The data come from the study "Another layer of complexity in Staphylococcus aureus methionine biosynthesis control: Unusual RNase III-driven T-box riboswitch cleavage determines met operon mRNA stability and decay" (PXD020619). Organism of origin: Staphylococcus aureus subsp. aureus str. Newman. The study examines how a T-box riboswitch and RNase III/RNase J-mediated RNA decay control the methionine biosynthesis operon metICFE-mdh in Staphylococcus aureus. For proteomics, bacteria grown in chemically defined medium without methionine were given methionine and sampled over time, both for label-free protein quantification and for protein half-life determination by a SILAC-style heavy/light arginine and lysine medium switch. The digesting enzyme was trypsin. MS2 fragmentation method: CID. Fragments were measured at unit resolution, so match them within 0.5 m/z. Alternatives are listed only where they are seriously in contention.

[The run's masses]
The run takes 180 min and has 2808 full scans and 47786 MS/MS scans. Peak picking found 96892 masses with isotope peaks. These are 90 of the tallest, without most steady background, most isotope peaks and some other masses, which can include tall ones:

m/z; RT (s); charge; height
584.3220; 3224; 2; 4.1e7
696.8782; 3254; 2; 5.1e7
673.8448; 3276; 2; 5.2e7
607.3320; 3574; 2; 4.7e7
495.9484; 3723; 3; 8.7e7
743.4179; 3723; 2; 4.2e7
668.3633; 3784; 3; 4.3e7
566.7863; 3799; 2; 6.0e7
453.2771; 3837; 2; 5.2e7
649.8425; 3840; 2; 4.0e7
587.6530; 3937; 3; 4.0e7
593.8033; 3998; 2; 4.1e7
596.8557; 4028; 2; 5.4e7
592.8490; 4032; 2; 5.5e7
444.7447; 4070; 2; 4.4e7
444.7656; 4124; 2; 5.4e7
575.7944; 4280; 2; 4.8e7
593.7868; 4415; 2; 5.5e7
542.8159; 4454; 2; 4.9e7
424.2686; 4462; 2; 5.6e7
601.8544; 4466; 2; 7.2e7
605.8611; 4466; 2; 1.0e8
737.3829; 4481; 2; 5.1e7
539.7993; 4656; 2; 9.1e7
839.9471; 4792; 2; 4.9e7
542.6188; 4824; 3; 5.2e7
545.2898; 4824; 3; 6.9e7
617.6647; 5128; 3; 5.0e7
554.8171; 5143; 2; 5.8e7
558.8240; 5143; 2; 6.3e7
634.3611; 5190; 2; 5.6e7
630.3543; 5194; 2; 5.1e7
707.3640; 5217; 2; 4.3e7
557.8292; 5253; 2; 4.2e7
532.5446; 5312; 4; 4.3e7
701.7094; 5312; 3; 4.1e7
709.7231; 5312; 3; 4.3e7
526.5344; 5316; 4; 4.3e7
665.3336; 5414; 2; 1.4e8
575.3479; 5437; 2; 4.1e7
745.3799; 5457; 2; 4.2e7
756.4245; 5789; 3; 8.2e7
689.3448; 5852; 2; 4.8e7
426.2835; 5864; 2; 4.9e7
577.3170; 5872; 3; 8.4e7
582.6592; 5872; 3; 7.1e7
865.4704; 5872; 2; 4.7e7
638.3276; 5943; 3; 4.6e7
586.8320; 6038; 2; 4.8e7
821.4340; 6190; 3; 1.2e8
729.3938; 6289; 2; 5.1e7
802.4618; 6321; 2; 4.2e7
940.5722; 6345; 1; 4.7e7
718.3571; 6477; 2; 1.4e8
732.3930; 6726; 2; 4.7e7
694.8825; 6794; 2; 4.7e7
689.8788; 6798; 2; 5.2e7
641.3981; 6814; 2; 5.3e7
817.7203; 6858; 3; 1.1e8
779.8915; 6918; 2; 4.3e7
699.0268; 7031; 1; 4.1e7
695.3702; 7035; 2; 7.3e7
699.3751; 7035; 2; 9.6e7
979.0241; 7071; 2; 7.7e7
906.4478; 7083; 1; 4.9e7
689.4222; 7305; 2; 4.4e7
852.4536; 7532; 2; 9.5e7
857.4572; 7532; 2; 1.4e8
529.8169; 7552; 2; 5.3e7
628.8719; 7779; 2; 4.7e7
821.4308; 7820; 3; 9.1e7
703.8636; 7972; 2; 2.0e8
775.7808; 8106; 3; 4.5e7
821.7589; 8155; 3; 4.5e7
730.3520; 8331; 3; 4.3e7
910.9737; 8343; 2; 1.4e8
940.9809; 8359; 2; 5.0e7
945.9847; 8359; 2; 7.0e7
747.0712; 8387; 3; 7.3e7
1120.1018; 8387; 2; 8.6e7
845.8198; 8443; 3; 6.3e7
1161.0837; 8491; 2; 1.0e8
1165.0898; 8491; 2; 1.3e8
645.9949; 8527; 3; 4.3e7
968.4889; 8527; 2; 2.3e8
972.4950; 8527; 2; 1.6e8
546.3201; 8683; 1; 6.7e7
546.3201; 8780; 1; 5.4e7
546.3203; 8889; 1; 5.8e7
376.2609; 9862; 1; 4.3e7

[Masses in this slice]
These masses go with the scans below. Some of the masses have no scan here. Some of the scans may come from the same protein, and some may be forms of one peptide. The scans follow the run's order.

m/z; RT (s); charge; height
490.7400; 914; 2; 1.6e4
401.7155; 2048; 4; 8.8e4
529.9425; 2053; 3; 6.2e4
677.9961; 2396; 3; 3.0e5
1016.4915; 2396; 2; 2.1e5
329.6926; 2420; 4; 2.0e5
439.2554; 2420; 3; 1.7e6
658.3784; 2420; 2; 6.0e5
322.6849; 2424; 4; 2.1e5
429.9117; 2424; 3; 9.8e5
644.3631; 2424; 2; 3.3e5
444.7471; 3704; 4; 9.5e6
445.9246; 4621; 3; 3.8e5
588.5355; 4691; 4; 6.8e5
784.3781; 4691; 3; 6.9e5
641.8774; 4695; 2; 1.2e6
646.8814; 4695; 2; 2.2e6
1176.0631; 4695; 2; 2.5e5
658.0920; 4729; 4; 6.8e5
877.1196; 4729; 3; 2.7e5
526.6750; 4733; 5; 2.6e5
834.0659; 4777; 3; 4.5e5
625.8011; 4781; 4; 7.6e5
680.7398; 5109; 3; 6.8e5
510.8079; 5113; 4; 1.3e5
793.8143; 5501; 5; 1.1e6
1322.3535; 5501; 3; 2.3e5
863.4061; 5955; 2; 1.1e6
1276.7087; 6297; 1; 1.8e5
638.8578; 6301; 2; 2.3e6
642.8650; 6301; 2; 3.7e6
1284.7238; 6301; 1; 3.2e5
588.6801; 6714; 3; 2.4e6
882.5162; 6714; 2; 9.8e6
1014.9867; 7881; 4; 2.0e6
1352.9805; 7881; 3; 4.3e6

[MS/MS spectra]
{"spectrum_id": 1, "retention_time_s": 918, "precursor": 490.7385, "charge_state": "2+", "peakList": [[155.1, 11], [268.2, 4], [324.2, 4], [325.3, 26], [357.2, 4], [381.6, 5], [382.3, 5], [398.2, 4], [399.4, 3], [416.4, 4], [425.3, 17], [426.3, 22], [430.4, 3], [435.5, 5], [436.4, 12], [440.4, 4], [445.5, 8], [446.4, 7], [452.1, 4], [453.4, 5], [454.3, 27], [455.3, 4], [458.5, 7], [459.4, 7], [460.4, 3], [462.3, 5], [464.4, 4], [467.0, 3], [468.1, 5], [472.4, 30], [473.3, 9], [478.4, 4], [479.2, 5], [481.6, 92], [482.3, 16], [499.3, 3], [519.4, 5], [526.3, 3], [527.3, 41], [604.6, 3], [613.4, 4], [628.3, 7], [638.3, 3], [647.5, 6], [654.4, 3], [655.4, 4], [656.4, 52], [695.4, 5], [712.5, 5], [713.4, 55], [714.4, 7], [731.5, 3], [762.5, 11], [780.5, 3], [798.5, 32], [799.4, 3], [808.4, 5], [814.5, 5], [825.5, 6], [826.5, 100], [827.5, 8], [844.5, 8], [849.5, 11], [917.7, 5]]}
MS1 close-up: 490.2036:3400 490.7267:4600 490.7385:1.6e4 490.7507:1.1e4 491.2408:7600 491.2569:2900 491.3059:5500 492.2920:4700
What it could be:
* MSDQHNLK[Label:13C(6)15N(2)], 99%
Source protein: HTH-type transcriptional regulator MgrA (mgrA, P0C1S0)
Peak labels:
155.1 y1+
268.2 y2+
382.3 y3+
425.3 y7++
462.3 b4+
481.6 prec-H2O++
519.4 y4+
647.5 y5+
695.4 b6-H2O+
713.4 b6+
714.4 b6+ isotope
762.5 y6+
808.4 b7-H2O+
826.5 b7+
827.5 b7+ isotope
849.5 y7+

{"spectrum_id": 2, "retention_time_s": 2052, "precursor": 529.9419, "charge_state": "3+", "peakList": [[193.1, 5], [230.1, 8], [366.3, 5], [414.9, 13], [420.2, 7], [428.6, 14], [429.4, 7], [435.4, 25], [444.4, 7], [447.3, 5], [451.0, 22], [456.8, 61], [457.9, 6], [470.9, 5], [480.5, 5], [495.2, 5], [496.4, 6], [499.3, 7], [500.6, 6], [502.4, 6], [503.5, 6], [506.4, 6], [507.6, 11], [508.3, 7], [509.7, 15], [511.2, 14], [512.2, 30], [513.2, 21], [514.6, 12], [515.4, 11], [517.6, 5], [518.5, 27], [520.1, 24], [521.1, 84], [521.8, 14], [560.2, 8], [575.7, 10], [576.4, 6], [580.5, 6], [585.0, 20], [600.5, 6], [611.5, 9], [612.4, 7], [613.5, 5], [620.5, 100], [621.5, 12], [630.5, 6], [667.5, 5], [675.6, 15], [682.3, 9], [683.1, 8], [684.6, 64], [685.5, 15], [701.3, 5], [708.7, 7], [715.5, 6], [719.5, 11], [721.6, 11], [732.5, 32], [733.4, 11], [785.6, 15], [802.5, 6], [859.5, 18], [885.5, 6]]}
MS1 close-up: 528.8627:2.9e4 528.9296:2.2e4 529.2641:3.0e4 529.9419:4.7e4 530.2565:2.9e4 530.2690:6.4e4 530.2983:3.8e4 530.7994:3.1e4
What it could be:
* GYKAEGLHGDITQAK, 99%
Source protein: DEAD-box ATP-dependent RNA helicase CshA (cshA, Q99SH6)
Peak labels:
193.1 a2+
420.2 b4+
428.6 b8++
435.4 y8++
447.3 y4+
456.8 y13+++
511.2 y14+++ or y10-H2O++
514.6 b10++
520.1 y10++
585.0 y11++
611.5 y12-H2O++
620.5 y12++
675.6 y6+ or y13-H2O++
684.6 y13++
701.3 b7-H2O+
719.5 b7+
721.6 b14++
732.5 y7+
733.4 y7+ isotope

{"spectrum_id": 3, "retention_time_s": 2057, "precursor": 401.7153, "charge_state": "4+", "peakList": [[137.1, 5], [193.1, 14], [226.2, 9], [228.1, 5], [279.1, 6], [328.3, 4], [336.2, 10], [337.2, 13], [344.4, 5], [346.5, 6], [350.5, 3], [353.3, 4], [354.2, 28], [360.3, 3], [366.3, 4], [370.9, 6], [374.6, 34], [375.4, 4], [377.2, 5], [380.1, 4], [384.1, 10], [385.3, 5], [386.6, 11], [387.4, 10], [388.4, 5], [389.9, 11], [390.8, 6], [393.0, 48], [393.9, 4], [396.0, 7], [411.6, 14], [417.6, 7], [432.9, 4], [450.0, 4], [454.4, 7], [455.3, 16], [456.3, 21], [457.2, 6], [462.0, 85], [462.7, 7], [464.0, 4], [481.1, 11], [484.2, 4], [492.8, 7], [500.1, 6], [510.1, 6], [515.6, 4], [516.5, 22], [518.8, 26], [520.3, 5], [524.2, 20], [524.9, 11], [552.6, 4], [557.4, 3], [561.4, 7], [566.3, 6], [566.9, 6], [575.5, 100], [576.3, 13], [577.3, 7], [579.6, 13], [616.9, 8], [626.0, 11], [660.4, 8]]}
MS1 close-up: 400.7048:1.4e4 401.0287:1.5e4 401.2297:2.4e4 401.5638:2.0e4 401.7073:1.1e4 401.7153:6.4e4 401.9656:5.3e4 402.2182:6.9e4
What it could be:
* GYK[Label:13C(6)15N(2)]AEGLHGDITQAK[Label:13C(6)15N(2)], 99%
Source protein: DEAD-box ATP-dependent RNA helicase CshA (cshA, Q99SH6)
Peak labels:
193.1 a2+
226.2 y2+
336.2 y3-H2O+
337.2 y3-NH3+
354.2 y3+
384.1 b11+++
393.0 y11+++
455.3 y4+
516.5 y14+++
518.8 b10++
524.2 y10++
557.4 b5+
575.5 b11++
616.9 b12-H2O++
626.0 b12++

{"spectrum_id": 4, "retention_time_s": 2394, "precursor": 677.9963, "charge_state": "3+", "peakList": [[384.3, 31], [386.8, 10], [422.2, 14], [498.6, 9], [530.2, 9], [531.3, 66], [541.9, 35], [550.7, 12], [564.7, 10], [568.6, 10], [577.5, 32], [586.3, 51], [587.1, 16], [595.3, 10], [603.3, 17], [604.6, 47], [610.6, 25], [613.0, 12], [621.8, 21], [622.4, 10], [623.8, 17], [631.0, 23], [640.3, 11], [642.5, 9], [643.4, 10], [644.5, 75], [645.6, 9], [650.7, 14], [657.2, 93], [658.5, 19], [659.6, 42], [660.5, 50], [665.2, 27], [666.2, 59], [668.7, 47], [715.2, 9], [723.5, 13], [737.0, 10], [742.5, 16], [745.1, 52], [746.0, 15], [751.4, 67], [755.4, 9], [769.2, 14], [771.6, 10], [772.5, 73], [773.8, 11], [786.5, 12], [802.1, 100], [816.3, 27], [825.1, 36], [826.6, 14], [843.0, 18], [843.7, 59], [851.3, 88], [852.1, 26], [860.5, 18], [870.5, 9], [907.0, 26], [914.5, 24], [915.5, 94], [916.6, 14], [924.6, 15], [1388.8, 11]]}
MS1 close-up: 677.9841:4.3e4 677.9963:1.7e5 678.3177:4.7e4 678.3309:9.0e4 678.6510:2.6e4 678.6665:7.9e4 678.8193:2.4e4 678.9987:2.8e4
What it could be:
* LSNGNTAGATGSSAAQIM[Oxidation]AQR[Label:13C(6)15N(4)], 99%
Source protein: Probable transglycosylase IsaA (isaA, A6QK59)
Peak labels:
384.3 y3+
386.8 y6++
531.3 y4+
595.3 b14++
623.8 y12++
631.0 b15++
644.5 y5+
645.6 y5+ isotope
658.5 b7+
659.6 y13++
723.5 y15++
742.5 b17-H2O++
751.4 b17++
772.5 y6+
786.5 b9+
825.1 b18++
826.6 y7-NH3+
843.7 y7+
860.5 b19++
870.5 b10-NH3+
914.5 y8+
915.5 b20-H2O++
924.6 b20++
1388.8 b16+

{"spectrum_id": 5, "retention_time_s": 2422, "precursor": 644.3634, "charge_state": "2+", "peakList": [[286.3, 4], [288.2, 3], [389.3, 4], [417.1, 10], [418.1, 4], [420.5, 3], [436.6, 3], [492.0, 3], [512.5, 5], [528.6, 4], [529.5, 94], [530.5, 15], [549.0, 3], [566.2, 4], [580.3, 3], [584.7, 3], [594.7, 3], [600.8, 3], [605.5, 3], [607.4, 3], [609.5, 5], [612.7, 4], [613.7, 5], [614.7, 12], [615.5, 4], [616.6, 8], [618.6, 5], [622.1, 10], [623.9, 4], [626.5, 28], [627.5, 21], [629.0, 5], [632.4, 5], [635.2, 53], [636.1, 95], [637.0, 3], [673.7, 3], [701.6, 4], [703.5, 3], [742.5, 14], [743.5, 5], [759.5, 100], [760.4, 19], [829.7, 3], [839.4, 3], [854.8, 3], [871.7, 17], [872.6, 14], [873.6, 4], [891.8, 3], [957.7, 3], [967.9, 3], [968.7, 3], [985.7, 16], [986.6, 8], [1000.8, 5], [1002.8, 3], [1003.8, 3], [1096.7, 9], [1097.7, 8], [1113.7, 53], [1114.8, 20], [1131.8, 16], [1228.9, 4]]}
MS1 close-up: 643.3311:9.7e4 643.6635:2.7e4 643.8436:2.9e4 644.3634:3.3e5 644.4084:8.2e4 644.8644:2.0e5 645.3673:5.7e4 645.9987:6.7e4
What it could be:
* RMEQVDLIKR, 99%
Source protein: HTH-type transcriptional regulator MgrA (mgrA, P0C1S0)
Peak labels:
286.3 y2-NH3+
288.2 b2+
389.3 a3+
512.5 y4-NH3+
529.5 y4+
530.5 y4+ isotope
626.5 y5-H2O+ or b5-H2O+
635.2 prec-H2O++
742.5 b6-NH3+
759.5 b6+
760.4 b6+ isotope
871.7 y7+
985.7 b8+
986.6 b8+ isotope
1000.8 y8+
1096.7 b9-NH3+
1097.7 b9-NH3+ isotope
1113.7 b9+
1114.8 b9+ isotope
1131.8 y9+

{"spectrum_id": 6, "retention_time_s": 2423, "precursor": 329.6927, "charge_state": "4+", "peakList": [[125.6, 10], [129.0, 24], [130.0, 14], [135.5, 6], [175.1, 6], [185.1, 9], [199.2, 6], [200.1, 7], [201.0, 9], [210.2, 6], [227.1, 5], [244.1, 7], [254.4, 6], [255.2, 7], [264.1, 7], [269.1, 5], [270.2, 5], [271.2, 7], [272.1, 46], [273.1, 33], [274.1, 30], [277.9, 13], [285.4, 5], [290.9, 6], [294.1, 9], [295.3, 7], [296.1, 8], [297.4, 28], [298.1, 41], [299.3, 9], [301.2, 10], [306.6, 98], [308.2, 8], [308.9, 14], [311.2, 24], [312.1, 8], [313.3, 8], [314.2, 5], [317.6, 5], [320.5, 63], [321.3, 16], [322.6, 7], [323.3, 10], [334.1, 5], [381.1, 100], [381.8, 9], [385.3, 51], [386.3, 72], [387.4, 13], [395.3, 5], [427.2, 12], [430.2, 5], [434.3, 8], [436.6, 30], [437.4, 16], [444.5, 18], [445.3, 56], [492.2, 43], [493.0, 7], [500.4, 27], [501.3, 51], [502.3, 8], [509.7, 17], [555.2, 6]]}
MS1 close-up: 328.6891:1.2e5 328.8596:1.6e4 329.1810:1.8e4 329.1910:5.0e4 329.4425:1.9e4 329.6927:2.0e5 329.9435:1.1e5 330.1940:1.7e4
What it could be:
* R[Label:13C(6)15N(4)]MEQVDLIK[Label:13C(6)15N(2)]R[Label:13C(6)15N(4)], 95%
Source protein: HTH-type transcriptional regulator MgrA (mgrA, P0C1S0)
Peak labels:
185.1 y1+
297.4 y7+++
298.1 b2+
381.1 y6++
385.3 b6++
427.2 b3+
434.3 y3+
445.3 y7++
509.7 y8++
555.2 b4+

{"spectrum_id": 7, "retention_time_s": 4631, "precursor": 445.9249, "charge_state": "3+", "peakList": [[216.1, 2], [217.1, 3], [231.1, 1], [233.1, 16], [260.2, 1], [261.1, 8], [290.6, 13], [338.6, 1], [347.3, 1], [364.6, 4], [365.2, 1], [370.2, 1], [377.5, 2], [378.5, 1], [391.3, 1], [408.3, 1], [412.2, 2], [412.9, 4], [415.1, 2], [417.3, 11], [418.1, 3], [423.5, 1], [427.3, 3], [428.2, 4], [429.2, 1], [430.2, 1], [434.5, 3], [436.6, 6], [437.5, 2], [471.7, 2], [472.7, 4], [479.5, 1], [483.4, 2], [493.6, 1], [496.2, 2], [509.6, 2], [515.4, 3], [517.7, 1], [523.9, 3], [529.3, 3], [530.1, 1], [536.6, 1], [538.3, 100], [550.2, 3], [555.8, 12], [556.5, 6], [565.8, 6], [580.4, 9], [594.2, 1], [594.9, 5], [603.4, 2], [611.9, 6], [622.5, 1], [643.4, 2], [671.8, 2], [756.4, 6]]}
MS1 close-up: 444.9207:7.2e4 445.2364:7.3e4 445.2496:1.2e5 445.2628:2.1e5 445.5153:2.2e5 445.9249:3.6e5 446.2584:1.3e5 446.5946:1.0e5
What it could be:
* FIMDK[Label:13C(6)15N(2)]IPAVQR[Label:13C(6)15N(4)], 99%
Source protein: DEAD-box ATP-dependent RNA helicase CshA (cshA, Q99SH6)
Peak labels:
233.1 a2+
261.1 b2+
290.6 y5++
412.2 y3+
427.3 b7++
472.7 y8++
483.4 y4+
538.3 y9++
580.4 y5+
594.9 y10++
643.4 b5+
756.4 b6+

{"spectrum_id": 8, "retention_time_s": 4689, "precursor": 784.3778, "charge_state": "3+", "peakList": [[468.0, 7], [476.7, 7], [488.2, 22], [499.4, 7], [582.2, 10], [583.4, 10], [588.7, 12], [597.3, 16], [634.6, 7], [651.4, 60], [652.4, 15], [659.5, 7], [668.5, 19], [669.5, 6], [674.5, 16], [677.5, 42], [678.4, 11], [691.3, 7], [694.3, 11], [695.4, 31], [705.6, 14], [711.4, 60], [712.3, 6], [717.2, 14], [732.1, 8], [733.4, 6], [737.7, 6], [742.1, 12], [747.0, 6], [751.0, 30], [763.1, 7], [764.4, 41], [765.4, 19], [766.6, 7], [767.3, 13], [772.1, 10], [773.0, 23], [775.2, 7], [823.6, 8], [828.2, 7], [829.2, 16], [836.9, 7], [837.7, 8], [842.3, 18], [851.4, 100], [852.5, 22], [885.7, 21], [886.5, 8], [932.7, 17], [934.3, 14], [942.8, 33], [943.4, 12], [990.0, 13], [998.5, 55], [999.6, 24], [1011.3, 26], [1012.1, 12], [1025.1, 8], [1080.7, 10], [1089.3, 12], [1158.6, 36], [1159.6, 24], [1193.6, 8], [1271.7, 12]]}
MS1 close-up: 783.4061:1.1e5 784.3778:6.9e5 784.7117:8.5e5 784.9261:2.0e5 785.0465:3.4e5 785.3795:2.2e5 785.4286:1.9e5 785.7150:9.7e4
What it could be:
* SDQHNLKEQLC[Carbamidomethyl]FSLYNAQR, 99%
Source protein: HTH-type transcriptional regulator MgrA (mgrA, P0C1S0)
Peak labels:
476.7 b8++
488.2 y4+
582.2 b5+
597.3 b10++
651.4 y5+
652.4 y5+ isotope
668.5 b11-H2O++ or y16-H2O+++
674.5 y16+++
677.5 b11++
695.4 b6+
717.2 y17+++
742.1 b12-H2O++
751.0 b12++
764.4 y6+
765.4 y6+ isotope
829.2 y13++
851.4 y7+
852.5 y7+ isotope
885.7 y14++
932.7 b15++
942.8 y15++
998.5 y8+
999.6 y8+ isotope
1011.3 y16++
1025.1 b17++
1089.3 b18++
1158.6 y9+
1159.6 y9+ isotope
1193.6 b10+
1271.7 y10+

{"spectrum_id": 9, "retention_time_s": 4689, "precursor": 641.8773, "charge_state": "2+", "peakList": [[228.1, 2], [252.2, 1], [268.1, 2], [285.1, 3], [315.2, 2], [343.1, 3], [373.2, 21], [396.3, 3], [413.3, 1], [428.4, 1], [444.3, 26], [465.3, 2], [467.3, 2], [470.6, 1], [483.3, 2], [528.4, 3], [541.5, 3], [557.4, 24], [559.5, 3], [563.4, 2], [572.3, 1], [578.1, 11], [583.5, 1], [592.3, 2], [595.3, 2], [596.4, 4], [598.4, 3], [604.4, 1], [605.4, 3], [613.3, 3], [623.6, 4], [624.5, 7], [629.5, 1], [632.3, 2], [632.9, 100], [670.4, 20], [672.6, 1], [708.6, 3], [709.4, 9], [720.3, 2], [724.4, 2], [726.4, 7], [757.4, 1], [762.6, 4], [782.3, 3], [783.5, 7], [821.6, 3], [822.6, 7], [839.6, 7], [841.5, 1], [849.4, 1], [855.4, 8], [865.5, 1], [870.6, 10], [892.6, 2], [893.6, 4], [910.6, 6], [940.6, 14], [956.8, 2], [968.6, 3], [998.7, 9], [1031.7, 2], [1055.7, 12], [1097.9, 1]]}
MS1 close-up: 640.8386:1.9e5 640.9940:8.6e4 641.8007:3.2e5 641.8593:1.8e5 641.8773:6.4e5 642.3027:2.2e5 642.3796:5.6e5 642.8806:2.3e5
What it could be:
* QGVQSLILAPTR, 98%
Source protein: DEAD-box ATP-dependent RNA helicase CshA (cshA, Q99SH6)
Peak labels:
285.1 b3+
373.2 y3+
396.3 b4-NH3+
444.3 y4+
483.3 b5-NH3+
557.4 y5+
578.1 y11++
596.4 b6-NH3+
613.3 b6+
632.9 prec-H2O++
670.4 y6+
709.4 b7-NH3+
726.4 b7+
783.5 y7+
821.6 b8-H2O+
822.6 b8-NH3+
839.6 b8+
870.6 y8+
893.6 b9-NH3+
910.6 b9+
998.7 y9+

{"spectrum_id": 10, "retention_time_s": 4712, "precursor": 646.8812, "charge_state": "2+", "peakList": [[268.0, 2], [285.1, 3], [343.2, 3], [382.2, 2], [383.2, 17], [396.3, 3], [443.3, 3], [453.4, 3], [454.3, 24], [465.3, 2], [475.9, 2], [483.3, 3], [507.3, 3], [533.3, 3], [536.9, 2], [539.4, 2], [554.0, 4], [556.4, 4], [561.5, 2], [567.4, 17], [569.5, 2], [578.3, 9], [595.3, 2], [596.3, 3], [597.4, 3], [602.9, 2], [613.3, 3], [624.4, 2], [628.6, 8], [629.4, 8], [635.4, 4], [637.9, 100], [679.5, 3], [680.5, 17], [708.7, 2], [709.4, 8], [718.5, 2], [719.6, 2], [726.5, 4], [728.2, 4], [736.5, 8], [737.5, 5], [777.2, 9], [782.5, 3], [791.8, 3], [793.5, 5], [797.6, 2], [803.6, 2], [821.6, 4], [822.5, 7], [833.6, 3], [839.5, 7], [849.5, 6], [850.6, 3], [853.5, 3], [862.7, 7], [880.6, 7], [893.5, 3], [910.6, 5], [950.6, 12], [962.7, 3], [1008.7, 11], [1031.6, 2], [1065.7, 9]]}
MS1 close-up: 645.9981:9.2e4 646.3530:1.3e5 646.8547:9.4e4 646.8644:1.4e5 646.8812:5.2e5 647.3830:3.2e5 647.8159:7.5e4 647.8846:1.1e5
Against scan 9, the neutral mass is about 10.01 Da heavier. Recurring here: scan 9's b6+, b7+, b8+ and b9+. Moved by the same mass: scan 9's y3+ to 383.2, y4+ to 454.3, y5+ to 567.4, y6+ to 680.5, y7+ to 793.5.
What it could be:
* QGVQSLILAPTR[Label:13C(6)15N(4)], 99%
Source protein: DEAD-box ATP-dependent RNA helicase CshA (cshA, Q99SH6)
Peak labels:
383.2 y3+
396.3 b4-NH3+
454.3 y4+
483.3 b5-NH3+
567.4 y5+
595.3 b6-H2O+
596.3 b6-NH3+
613.3 b6+
637.9 prec-H2O++
680.5 y6+
709.4 b7-NH3+
726.5 b7+
793.5 y7+
821.6 b8-H2O+
822.5 b8-NH3+
839.5 b8+
862.7 y8-H2O+
880.6 y8+
893.5 b9-NH3+
910.6 b9+
1008.7 y9+

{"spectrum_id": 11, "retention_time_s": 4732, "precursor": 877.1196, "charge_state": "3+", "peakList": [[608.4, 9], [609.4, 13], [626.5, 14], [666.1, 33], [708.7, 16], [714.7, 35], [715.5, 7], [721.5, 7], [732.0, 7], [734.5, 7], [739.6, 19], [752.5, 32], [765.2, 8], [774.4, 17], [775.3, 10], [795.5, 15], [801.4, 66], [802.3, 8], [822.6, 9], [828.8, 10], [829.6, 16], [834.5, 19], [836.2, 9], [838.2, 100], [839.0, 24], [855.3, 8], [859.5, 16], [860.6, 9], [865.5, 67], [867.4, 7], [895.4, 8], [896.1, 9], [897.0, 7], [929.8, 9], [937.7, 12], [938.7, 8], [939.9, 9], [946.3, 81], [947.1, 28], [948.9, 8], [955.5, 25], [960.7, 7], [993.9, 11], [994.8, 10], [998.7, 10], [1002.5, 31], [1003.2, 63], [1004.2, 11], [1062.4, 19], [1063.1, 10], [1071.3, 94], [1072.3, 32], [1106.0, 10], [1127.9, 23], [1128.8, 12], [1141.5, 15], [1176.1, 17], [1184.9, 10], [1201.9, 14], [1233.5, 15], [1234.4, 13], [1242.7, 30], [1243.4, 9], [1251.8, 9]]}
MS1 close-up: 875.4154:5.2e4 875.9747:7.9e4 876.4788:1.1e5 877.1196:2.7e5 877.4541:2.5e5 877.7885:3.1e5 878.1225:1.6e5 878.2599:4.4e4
What it could be:
* EVFIHLTDKSETIRPELSNASDK, 99%
Source protein: HTH-type transcriptional regulator MgrA (mgrA, P0C1S0)
Peak labels:
626.5 b5+
666.1 y12++
714.7 y19+++
734.5 y7+
739.6 b6+
801.4 y21+++
838.2 y15++
895.4 y16++
946.3 y17++
948.9 b16++
955.5 b8+
960.7 y9+
1002.5 y18++
1071.3 y19++
1106.0 b19++
1127.9 y20++
1184.9 b21++

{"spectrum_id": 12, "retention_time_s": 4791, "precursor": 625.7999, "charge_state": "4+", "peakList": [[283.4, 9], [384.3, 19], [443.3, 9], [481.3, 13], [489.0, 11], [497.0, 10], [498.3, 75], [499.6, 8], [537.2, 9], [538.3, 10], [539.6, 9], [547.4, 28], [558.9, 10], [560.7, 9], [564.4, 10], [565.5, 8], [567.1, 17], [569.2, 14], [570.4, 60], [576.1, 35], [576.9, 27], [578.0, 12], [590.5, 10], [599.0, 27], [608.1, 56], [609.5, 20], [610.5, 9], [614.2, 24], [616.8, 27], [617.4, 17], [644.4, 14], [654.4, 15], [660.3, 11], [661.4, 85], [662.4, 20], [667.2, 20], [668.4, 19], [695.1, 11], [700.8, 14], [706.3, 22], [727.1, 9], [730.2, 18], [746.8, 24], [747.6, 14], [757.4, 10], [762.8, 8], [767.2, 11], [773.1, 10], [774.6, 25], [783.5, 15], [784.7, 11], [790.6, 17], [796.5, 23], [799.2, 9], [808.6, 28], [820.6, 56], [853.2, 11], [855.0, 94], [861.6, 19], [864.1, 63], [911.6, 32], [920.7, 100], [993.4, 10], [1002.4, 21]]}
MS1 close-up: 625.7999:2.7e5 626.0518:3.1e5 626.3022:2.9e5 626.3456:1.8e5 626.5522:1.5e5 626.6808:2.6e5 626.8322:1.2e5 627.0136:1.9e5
What it could be:
* MSDQHNLK[Label:13C(6)15N(2)]EQLC[Carbamidomethyl]FSLYNAQR[Label:13C(6)15N(4)], 99%
Source protein: HTH-type transcriptional regulator MgrA (mgrA, P0C1S0)
Peak labels:
384.3 y3+
498.3 y4+
644.4 y5-NH3+
661.4 y5+
662.4 y5+ isotope
667.2 b11++
757.4 y6-NH3+
774.6 y6+
820.6 b13++
855.0 b14-H2O++
861.6 y7+
864.1 b14++
911.6 b15-H2O++
920.7 b15++

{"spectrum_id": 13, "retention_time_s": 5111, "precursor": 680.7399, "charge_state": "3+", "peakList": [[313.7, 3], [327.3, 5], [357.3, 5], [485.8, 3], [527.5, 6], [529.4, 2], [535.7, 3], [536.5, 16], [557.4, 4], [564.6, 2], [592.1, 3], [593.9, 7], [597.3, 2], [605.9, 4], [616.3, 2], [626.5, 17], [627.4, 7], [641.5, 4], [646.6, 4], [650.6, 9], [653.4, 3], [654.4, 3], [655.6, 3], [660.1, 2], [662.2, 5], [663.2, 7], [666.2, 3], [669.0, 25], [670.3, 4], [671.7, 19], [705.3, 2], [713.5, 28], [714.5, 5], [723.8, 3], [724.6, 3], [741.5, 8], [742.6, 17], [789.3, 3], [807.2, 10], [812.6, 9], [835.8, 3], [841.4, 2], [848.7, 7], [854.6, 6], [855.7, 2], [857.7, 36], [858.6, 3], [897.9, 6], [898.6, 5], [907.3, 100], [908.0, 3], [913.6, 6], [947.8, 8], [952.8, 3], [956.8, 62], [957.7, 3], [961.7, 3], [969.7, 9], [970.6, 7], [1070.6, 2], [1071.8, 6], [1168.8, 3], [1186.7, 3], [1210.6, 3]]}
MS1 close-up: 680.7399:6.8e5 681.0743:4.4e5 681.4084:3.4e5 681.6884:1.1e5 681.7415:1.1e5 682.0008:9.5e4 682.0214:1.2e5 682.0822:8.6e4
What it could be:
* KVVTELALDTGTVSPLLKR, 99%
Source protein: HTH-type transcriptional regulator MgrA (mgrA, P0C1S0)
Peak labels:
327.3 b3+
529.4 y4+
536.5 y10++
557.4 b5+
593.9 y11++
626.5 y5+
627.4 y5+ isotope
650.6 y12++
653.4 b6-NH3+
713.5 y6+
714.5 y6+ isotope
741.5 b7+
742.6 y14++
807.2 y15++
812.6 y7+
854.6 b8+
855.7 b8+ isotope
857.7 y16++
907.3 y17++
913.6 y8+
956.8 y18++
969.7 b9+
1070.6 b10+
1071.8 y10+
1186.7 y11+

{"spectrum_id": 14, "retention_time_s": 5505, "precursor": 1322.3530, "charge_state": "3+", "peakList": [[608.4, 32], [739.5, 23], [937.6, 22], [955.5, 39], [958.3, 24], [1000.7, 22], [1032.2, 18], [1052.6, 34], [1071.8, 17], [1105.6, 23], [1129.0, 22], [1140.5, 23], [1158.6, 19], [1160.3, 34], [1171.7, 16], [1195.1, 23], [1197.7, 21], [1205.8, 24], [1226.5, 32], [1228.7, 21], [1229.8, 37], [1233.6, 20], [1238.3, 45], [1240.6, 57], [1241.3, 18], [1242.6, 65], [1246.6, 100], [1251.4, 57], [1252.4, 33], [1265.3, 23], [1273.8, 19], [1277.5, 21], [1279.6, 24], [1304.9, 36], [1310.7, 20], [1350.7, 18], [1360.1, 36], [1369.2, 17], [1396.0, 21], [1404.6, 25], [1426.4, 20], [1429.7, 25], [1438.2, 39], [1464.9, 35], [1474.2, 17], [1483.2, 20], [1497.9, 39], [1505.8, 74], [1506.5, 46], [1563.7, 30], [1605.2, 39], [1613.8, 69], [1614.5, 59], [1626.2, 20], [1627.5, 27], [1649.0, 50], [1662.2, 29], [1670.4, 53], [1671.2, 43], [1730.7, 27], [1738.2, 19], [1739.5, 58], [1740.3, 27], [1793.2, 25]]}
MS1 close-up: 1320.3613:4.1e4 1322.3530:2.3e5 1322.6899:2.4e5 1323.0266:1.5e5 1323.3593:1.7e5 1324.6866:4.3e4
Compared with scan 11, the neutral mass is about 1335.70 Da heavier. The peaks in common include that scan's b6+ and b8+. Shifted by that mass, divided by the ion's charge: that scan's y15++ to 1505.8 (y28++ here), y16++ to 1563.7 (y29++ here), y17++ to 1613.8 (y30++ here), y21+++ to 1246.6 (y34+++ here).
What it could be:
* EVFIHLTDK[Label:13C(6)15N(2)]SETIR[Label:13C(6)15N(4)]PELSNASDK[Label:13C(6)15N(2)]VASASSLSQDEVK[Label:13C(6)15N(2)], 90%
Source protein: HTH-type transcriptional regulator MgrA (mgrA, P0C1S0)
Peak labels:
739.5 b6+
937.6 b8-H2O+
955.5 b8+
1000.7 y9+
1071.8 y10+
1105.6 b19-H2O++
1158.6 y11+
1195.1 b33+++
1197.7 y33+++
1229.8 y12+
1238.3 b34+++
1246.6 y34+++
1251.4 b22++
1279.6 y24++ or y35+++
1360.1 b24-H2O++
1404.6 b25++
1438.2 y27++
1464.9 y14+
1505.8 y28++
1563.7 y29++
1613.8 y30++
1670.4 y31++ or b31++
1738.2 y17+

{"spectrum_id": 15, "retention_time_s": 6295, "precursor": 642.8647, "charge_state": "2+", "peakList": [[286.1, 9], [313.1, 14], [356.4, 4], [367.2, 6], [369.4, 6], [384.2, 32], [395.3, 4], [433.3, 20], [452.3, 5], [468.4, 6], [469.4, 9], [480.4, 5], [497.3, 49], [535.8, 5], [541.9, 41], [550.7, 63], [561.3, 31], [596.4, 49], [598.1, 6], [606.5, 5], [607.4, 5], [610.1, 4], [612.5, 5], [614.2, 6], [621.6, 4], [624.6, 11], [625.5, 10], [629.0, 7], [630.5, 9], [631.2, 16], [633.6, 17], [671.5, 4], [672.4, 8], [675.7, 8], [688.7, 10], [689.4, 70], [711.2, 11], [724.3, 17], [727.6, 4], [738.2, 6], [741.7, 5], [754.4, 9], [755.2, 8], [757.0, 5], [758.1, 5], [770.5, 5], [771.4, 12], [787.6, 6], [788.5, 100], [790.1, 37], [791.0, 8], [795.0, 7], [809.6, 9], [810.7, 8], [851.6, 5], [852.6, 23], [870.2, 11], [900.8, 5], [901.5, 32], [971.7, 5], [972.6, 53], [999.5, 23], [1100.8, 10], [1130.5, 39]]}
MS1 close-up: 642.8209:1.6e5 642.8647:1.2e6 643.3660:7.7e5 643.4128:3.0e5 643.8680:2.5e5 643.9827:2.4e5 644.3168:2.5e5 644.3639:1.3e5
What it could be:
* AIQALVQQFMK[Label:13C(6)15N(2)], 99%
Source protein: DEAD-box ATP-dependent RNA helicase CshA (cshA, Q99SH6)
Peak labels:
286.1 y2+
313.1 b3+
356.4 a4+
367.2 b4-NH3+
384.2 b4+
433.3 y3+
469.4 a5+
480.4 b5-NH3+
497.3 b5+
550.7 y9++
561.3 y4+
596.4 b6+
672.4 y5-NH3+
689.4 y5+
724.3 b7+
770.5 y6-H2O+
771.4 y6-NH3+
788.5 y6+
852.6 b8+
901.5 y7+
972.6 y8+
999.5 b9+
1100.8 y9+
1130.5 b10+

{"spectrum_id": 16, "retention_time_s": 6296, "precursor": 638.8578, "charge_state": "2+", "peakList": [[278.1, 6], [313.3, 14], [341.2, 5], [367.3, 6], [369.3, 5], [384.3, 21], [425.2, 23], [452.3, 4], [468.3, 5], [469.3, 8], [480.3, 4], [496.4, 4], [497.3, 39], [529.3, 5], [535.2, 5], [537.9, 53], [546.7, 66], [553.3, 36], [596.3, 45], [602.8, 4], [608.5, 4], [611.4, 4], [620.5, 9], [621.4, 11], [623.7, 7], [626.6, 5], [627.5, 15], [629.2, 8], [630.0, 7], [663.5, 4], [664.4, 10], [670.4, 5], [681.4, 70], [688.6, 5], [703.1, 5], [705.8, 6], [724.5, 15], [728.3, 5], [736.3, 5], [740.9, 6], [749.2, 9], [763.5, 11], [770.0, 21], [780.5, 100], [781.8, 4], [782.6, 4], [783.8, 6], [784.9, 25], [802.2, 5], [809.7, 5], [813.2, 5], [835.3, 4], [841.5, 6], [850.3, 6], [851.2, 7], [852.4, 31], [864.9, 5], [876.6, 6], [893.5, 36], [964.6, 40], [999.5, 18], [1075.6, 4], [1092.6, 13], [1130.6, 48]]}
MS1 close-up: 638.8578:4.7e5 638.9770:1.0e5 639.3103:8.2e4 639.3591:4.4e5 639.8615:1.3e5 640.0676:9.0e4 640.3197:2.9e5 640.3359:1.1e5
Against scan 15, the neutral mass is about 8.01 Da lighter. Recurring here: that scan's b3+, b4+, b5+, b6+, b7+, b8+, b9+ and b10+. Shifted by that mass: that scan's y2+ to 278.1, y3+ to 425.2, y4+ to 553.3, y5+ to 681.4, y6+ to 780.5.
What it could be:
* AIQALVQQFMK, 99%
Source protein: DEAD-box ATP-dependent RNA helicase CshA (cshA, Q99SH6)
Peak labels:
278.1 y2+
313.3 b3+
341.2 y5++
367.3 b4-NH3+
384.3 b4+
425.2 y3+
480.3 b5-NH3+
497.3 b5+
535.2 y4-H2O+
546.7 y9++
553.3 y4+
596.3 b6+
664.4 y5-NH3+
681.4 y5+
724.5 b7+
780.5 y6+
852.4 b8+
876.6 y7-NH3+
893.5 y7+
964.6 y8+
999.5 b9+
1075.6 y9-NH3+
1092.6 y9+
1130.6 b10+

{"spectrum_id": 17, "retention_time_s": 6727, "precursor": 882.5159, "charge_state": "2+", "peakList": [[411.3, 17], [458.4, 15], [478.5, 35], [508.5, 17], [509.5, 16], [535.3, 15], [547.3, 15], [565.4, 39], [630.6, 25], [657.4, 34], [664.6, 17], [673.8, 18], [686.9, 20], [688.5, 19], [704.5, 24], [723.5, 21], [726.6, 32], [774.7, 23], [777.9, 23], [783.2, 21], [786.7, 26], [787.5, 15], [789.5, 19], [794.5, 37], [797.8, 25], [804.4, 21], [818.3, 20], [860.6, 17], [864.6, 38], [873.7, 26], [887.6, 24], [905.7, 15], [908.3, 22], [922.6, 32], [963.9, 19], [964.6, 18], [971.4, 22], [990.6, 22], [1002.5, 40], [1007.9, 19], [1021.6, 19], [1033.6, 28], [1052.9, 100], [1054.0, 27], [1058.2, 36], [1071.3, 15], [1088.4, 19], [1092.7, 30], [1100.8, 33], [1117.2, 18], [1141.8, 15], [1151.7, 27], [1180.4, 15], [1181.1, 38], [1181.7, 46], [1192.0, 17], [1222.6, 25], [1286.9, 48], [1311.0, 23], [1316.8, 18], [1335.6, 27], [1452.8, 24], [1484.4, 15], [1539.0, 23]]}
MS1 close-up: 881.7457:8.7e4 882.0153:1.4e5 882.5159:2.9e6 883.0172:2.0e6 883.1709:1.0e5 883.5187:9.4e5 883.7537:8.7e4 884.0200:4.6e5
What it could be:
* VVTELALDTGTVSPLLK[Label:13C(6)15N(2)], 99%
Source protein: HTH-type transcriptional regulator MgrA (mgrA, P0C1S0)
Peak labels:
411.3 b4-H2O+
478.5 y4+
565.4 y5+
664.6 y6+
726.6 b7+
873.7 prec-H2O++
905.7 y9-H2O+
1021.6 y10-NH3+
1100.8 b11+
1151.7 y11+
1181.7 b12-H2O+
1222.6 y12+
1286.9 b13+
1335.6 y13+

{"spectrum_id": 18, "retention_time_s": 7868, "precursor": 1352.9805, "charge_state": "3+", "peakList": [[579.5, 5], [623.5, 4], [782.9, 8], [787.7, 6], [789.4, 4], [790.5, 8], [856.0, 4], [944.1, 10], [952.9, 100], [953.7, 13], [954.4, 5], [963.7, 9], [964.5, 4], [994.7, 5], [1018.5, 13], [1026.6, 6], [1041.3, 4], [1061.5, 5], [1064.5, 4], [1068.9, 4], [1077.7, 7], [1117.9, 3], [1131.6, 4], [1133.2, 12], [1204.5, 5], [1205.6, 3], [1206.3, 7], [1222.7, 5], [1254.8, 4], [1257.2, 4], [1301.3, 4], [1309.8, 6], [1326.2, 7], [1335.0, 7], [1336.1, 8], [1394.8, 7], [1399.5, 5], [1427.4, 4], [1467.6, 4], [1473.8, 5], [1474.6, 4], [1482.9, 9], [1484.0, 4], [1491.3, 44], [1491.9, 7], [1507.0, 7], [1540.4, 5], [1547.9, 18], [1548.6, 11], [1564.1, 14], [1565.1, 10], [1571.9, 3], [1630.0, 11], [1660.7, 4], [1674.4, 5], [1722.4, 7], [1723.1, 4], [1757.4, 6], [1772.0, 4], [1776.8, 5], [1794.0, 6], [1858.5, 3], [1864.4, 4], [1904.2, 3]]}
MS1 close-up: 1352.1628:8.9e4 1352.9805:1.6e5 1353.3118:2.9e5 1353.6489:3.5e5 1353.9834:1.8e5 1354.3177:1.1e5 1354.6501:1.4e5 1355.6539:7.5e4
What it could be:
* ESNGQVNAYNPSGASGLFQTMPGWGPTNTVDQQINAAVK[Label:13C(6)15N(2)], 90%
Source protein: Probable transglycosylase IsaA (isaA, A6QK59)
Peak labels:
623.5 y6+
952.9 y18++ or b19-H2O++
963.7 b9+
964.5 b9+ isotope
994.7 y9+
1018.5 y19++
1206.3 y22++
1335.0 y25++
1482.9 b29++
1507.0 y14+
1547.9 y30++
1564.1 y15+
1565.1 y15+ isotope
1794.0 b18+
1904.2 y18+

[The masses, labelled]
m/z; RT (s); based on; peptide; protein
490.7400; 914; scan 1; MSDQHNLK[Label:13C(6)15N(2)]; mgrA
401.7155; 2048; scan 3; GYK[Label:13C(6)15N(2)]AEGLHGDITQAK[Label:13C(6)15N(2)]; cshA
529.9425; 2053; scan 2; GYKAEGLHGDITQAK; cshA
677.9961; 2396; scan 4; LSNGNTAGATGSSAAQIM[Oxidation]AQR[Label:13C(6)15N(4)]; isaA
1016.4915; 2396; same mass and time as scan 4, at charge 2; LSNGNTAGATGSSAAQIM[Oxidation]AQR[Label:13C(6)15N(4)]; isaA
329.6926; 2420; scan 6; R[Label:13C(6)15N(4)]MEQVDLIK[Label:13C(6)15N(2)]R[Label:13C(6)15N(4)]; mgrA
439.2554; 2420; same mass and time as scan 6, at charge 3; R[Label:13C(6)15N(4)]MEQVDLIK[Label:13C(6)15N(2)]R[Label:13C(6)15N(4)]; mgrA
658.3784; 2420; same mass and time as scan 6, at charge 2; R[Label:13C(6)15N(4)]MEQVDLIK[Label:13C(6)15N(2)]R[Label:13C(6)15N(4)]; mgrA
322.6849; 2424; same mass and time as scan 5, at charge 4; RMEQVDLIKR; mgrA
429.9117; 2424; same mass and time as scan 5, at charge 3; RMEQVDLIKR; mgrA
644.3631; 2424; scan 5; RMEQVDLIKR; mgrA
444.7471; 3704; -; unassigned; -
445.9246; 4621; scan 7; FIMDK[Label:13C(6)15N(2)]IPAVQR[Label:13C(6)15N(4)]; cshA
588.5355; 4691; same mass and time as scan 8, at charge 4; SDQHNLKEQLC[Carbamidomethyl]FSLYNAQR; mgrA
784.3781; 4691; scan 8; SDQHNLKEQLC[Carbamidomethyl]FSLYNAQR; mgrA
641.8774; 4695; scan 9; QGVQSLILAPTR; cshA
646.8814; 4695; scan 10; QGVQSLILAPTR[Label:13C(6)15N(4)]; cshA
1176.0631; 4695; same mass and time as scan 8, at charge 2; SDQHNLKEQLC[Carbamidomethyl]FSLYNAQR; mgrA
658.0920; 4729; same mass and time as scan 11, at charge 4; EVFIHLTDKSETIRPELSNASDK; mgrA
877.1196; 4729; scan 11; EVFIHLTDKSETIRPELSNASDK; mgrA
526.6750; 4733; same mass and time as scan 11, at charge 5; EVFIHLTDKSETIRPELSNASDK; mgrA
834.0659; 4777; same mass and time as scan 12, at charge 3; MSDQHNLK[Label:13C(6)15N(2)]EQLC[Carbamidomethyl]FSLYNAQR[Label:13C(6)15N(4)]; mgrA
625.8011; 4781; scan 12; MSDQHNLK[Label:13C(6)15N(2)]EQLC[Carbamidomethyl]FSLYNAQR[Label:13C(6)15N(4)]; mgrA
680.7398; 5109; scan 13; KVVTELALDTGTVSPLLKR; mgrA
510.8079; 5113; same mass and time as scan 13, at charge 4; KVVTELALDTGTVSPLLKR; mgrA
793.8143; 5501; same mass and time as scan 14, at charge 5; EVFIHLTDK[Label:13C(6)15N(2)]SETIR[Label:13C(6)15N(4)]PELSNASDK[Label:13C(6)15N(2)]VASASSLSQDEVK[Label:13C(6)15N(2)]; mgrA
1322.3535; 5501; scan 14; EVFIHLTDK[Label:13C(6)15N(2)]SETIR[Label:13C(6)15N(4)]PELSNASDK[Label:13C(6)15N(2)]VASASSLSQDEVK[Label:13C(6)15N(2)]; mgrA
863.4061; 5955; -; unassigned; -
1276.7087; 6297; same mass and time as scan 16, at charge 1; AIQALVQQFMK; cshA
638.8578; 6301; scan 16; AIQALVQQFMK; cshA
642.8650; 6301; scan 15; AIQALVQQFMK[Label:13C(6)15N(2)]; cshA
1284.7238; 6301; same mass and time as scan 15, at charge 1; AIQALVQQFMK[Label:13C(6)15N(2)]; cshA
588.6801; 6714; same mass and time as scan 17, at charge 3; VVTELALDTGTVSPLLK[Label:13C(6)15N(2)]; mgrA
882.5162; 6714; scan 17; VVTELALDTGTVSPLLK[Label:13C(6)15N(2)]; mgrA
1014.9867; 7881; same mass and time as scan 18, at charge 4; ESNGQVNAYNPSGASGLFQTMPGWGPTNTVDQQINAAVK[Label:13C(6)15N(2)]; isaA
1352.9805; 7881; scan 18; ESNGQVNAYNPSGASGLFQTMPGWGPTNTVDQQINAAVK[Label:13C(6)15N(2)]; isaA

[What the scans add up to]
- Scans 1, 5, 6, 8, 11, 12, 13, 14 and 17: 8 peptides of HTH-type transcriptional regulator MgrA (mgrA, P0C1S0). These scans cover residues 1-20, 57-84 and 93-128 of its 147 residues.
- Scans 2, 3, 7, 9, 10, 15 and 16: 4 peptides of DEAD-box ATP-dependent RNA helicase CshA (cshA, Q99SH6). These scans cover residues 68-79, 166-176, 188-198 and 264-278 of its 506 residues.
- Scans 4 and 18: 2 peptides of Probable transglycosylase IsaA (isaA, A6QK59). These scans cover residues 148-168 and 183-221 of its 233 residues.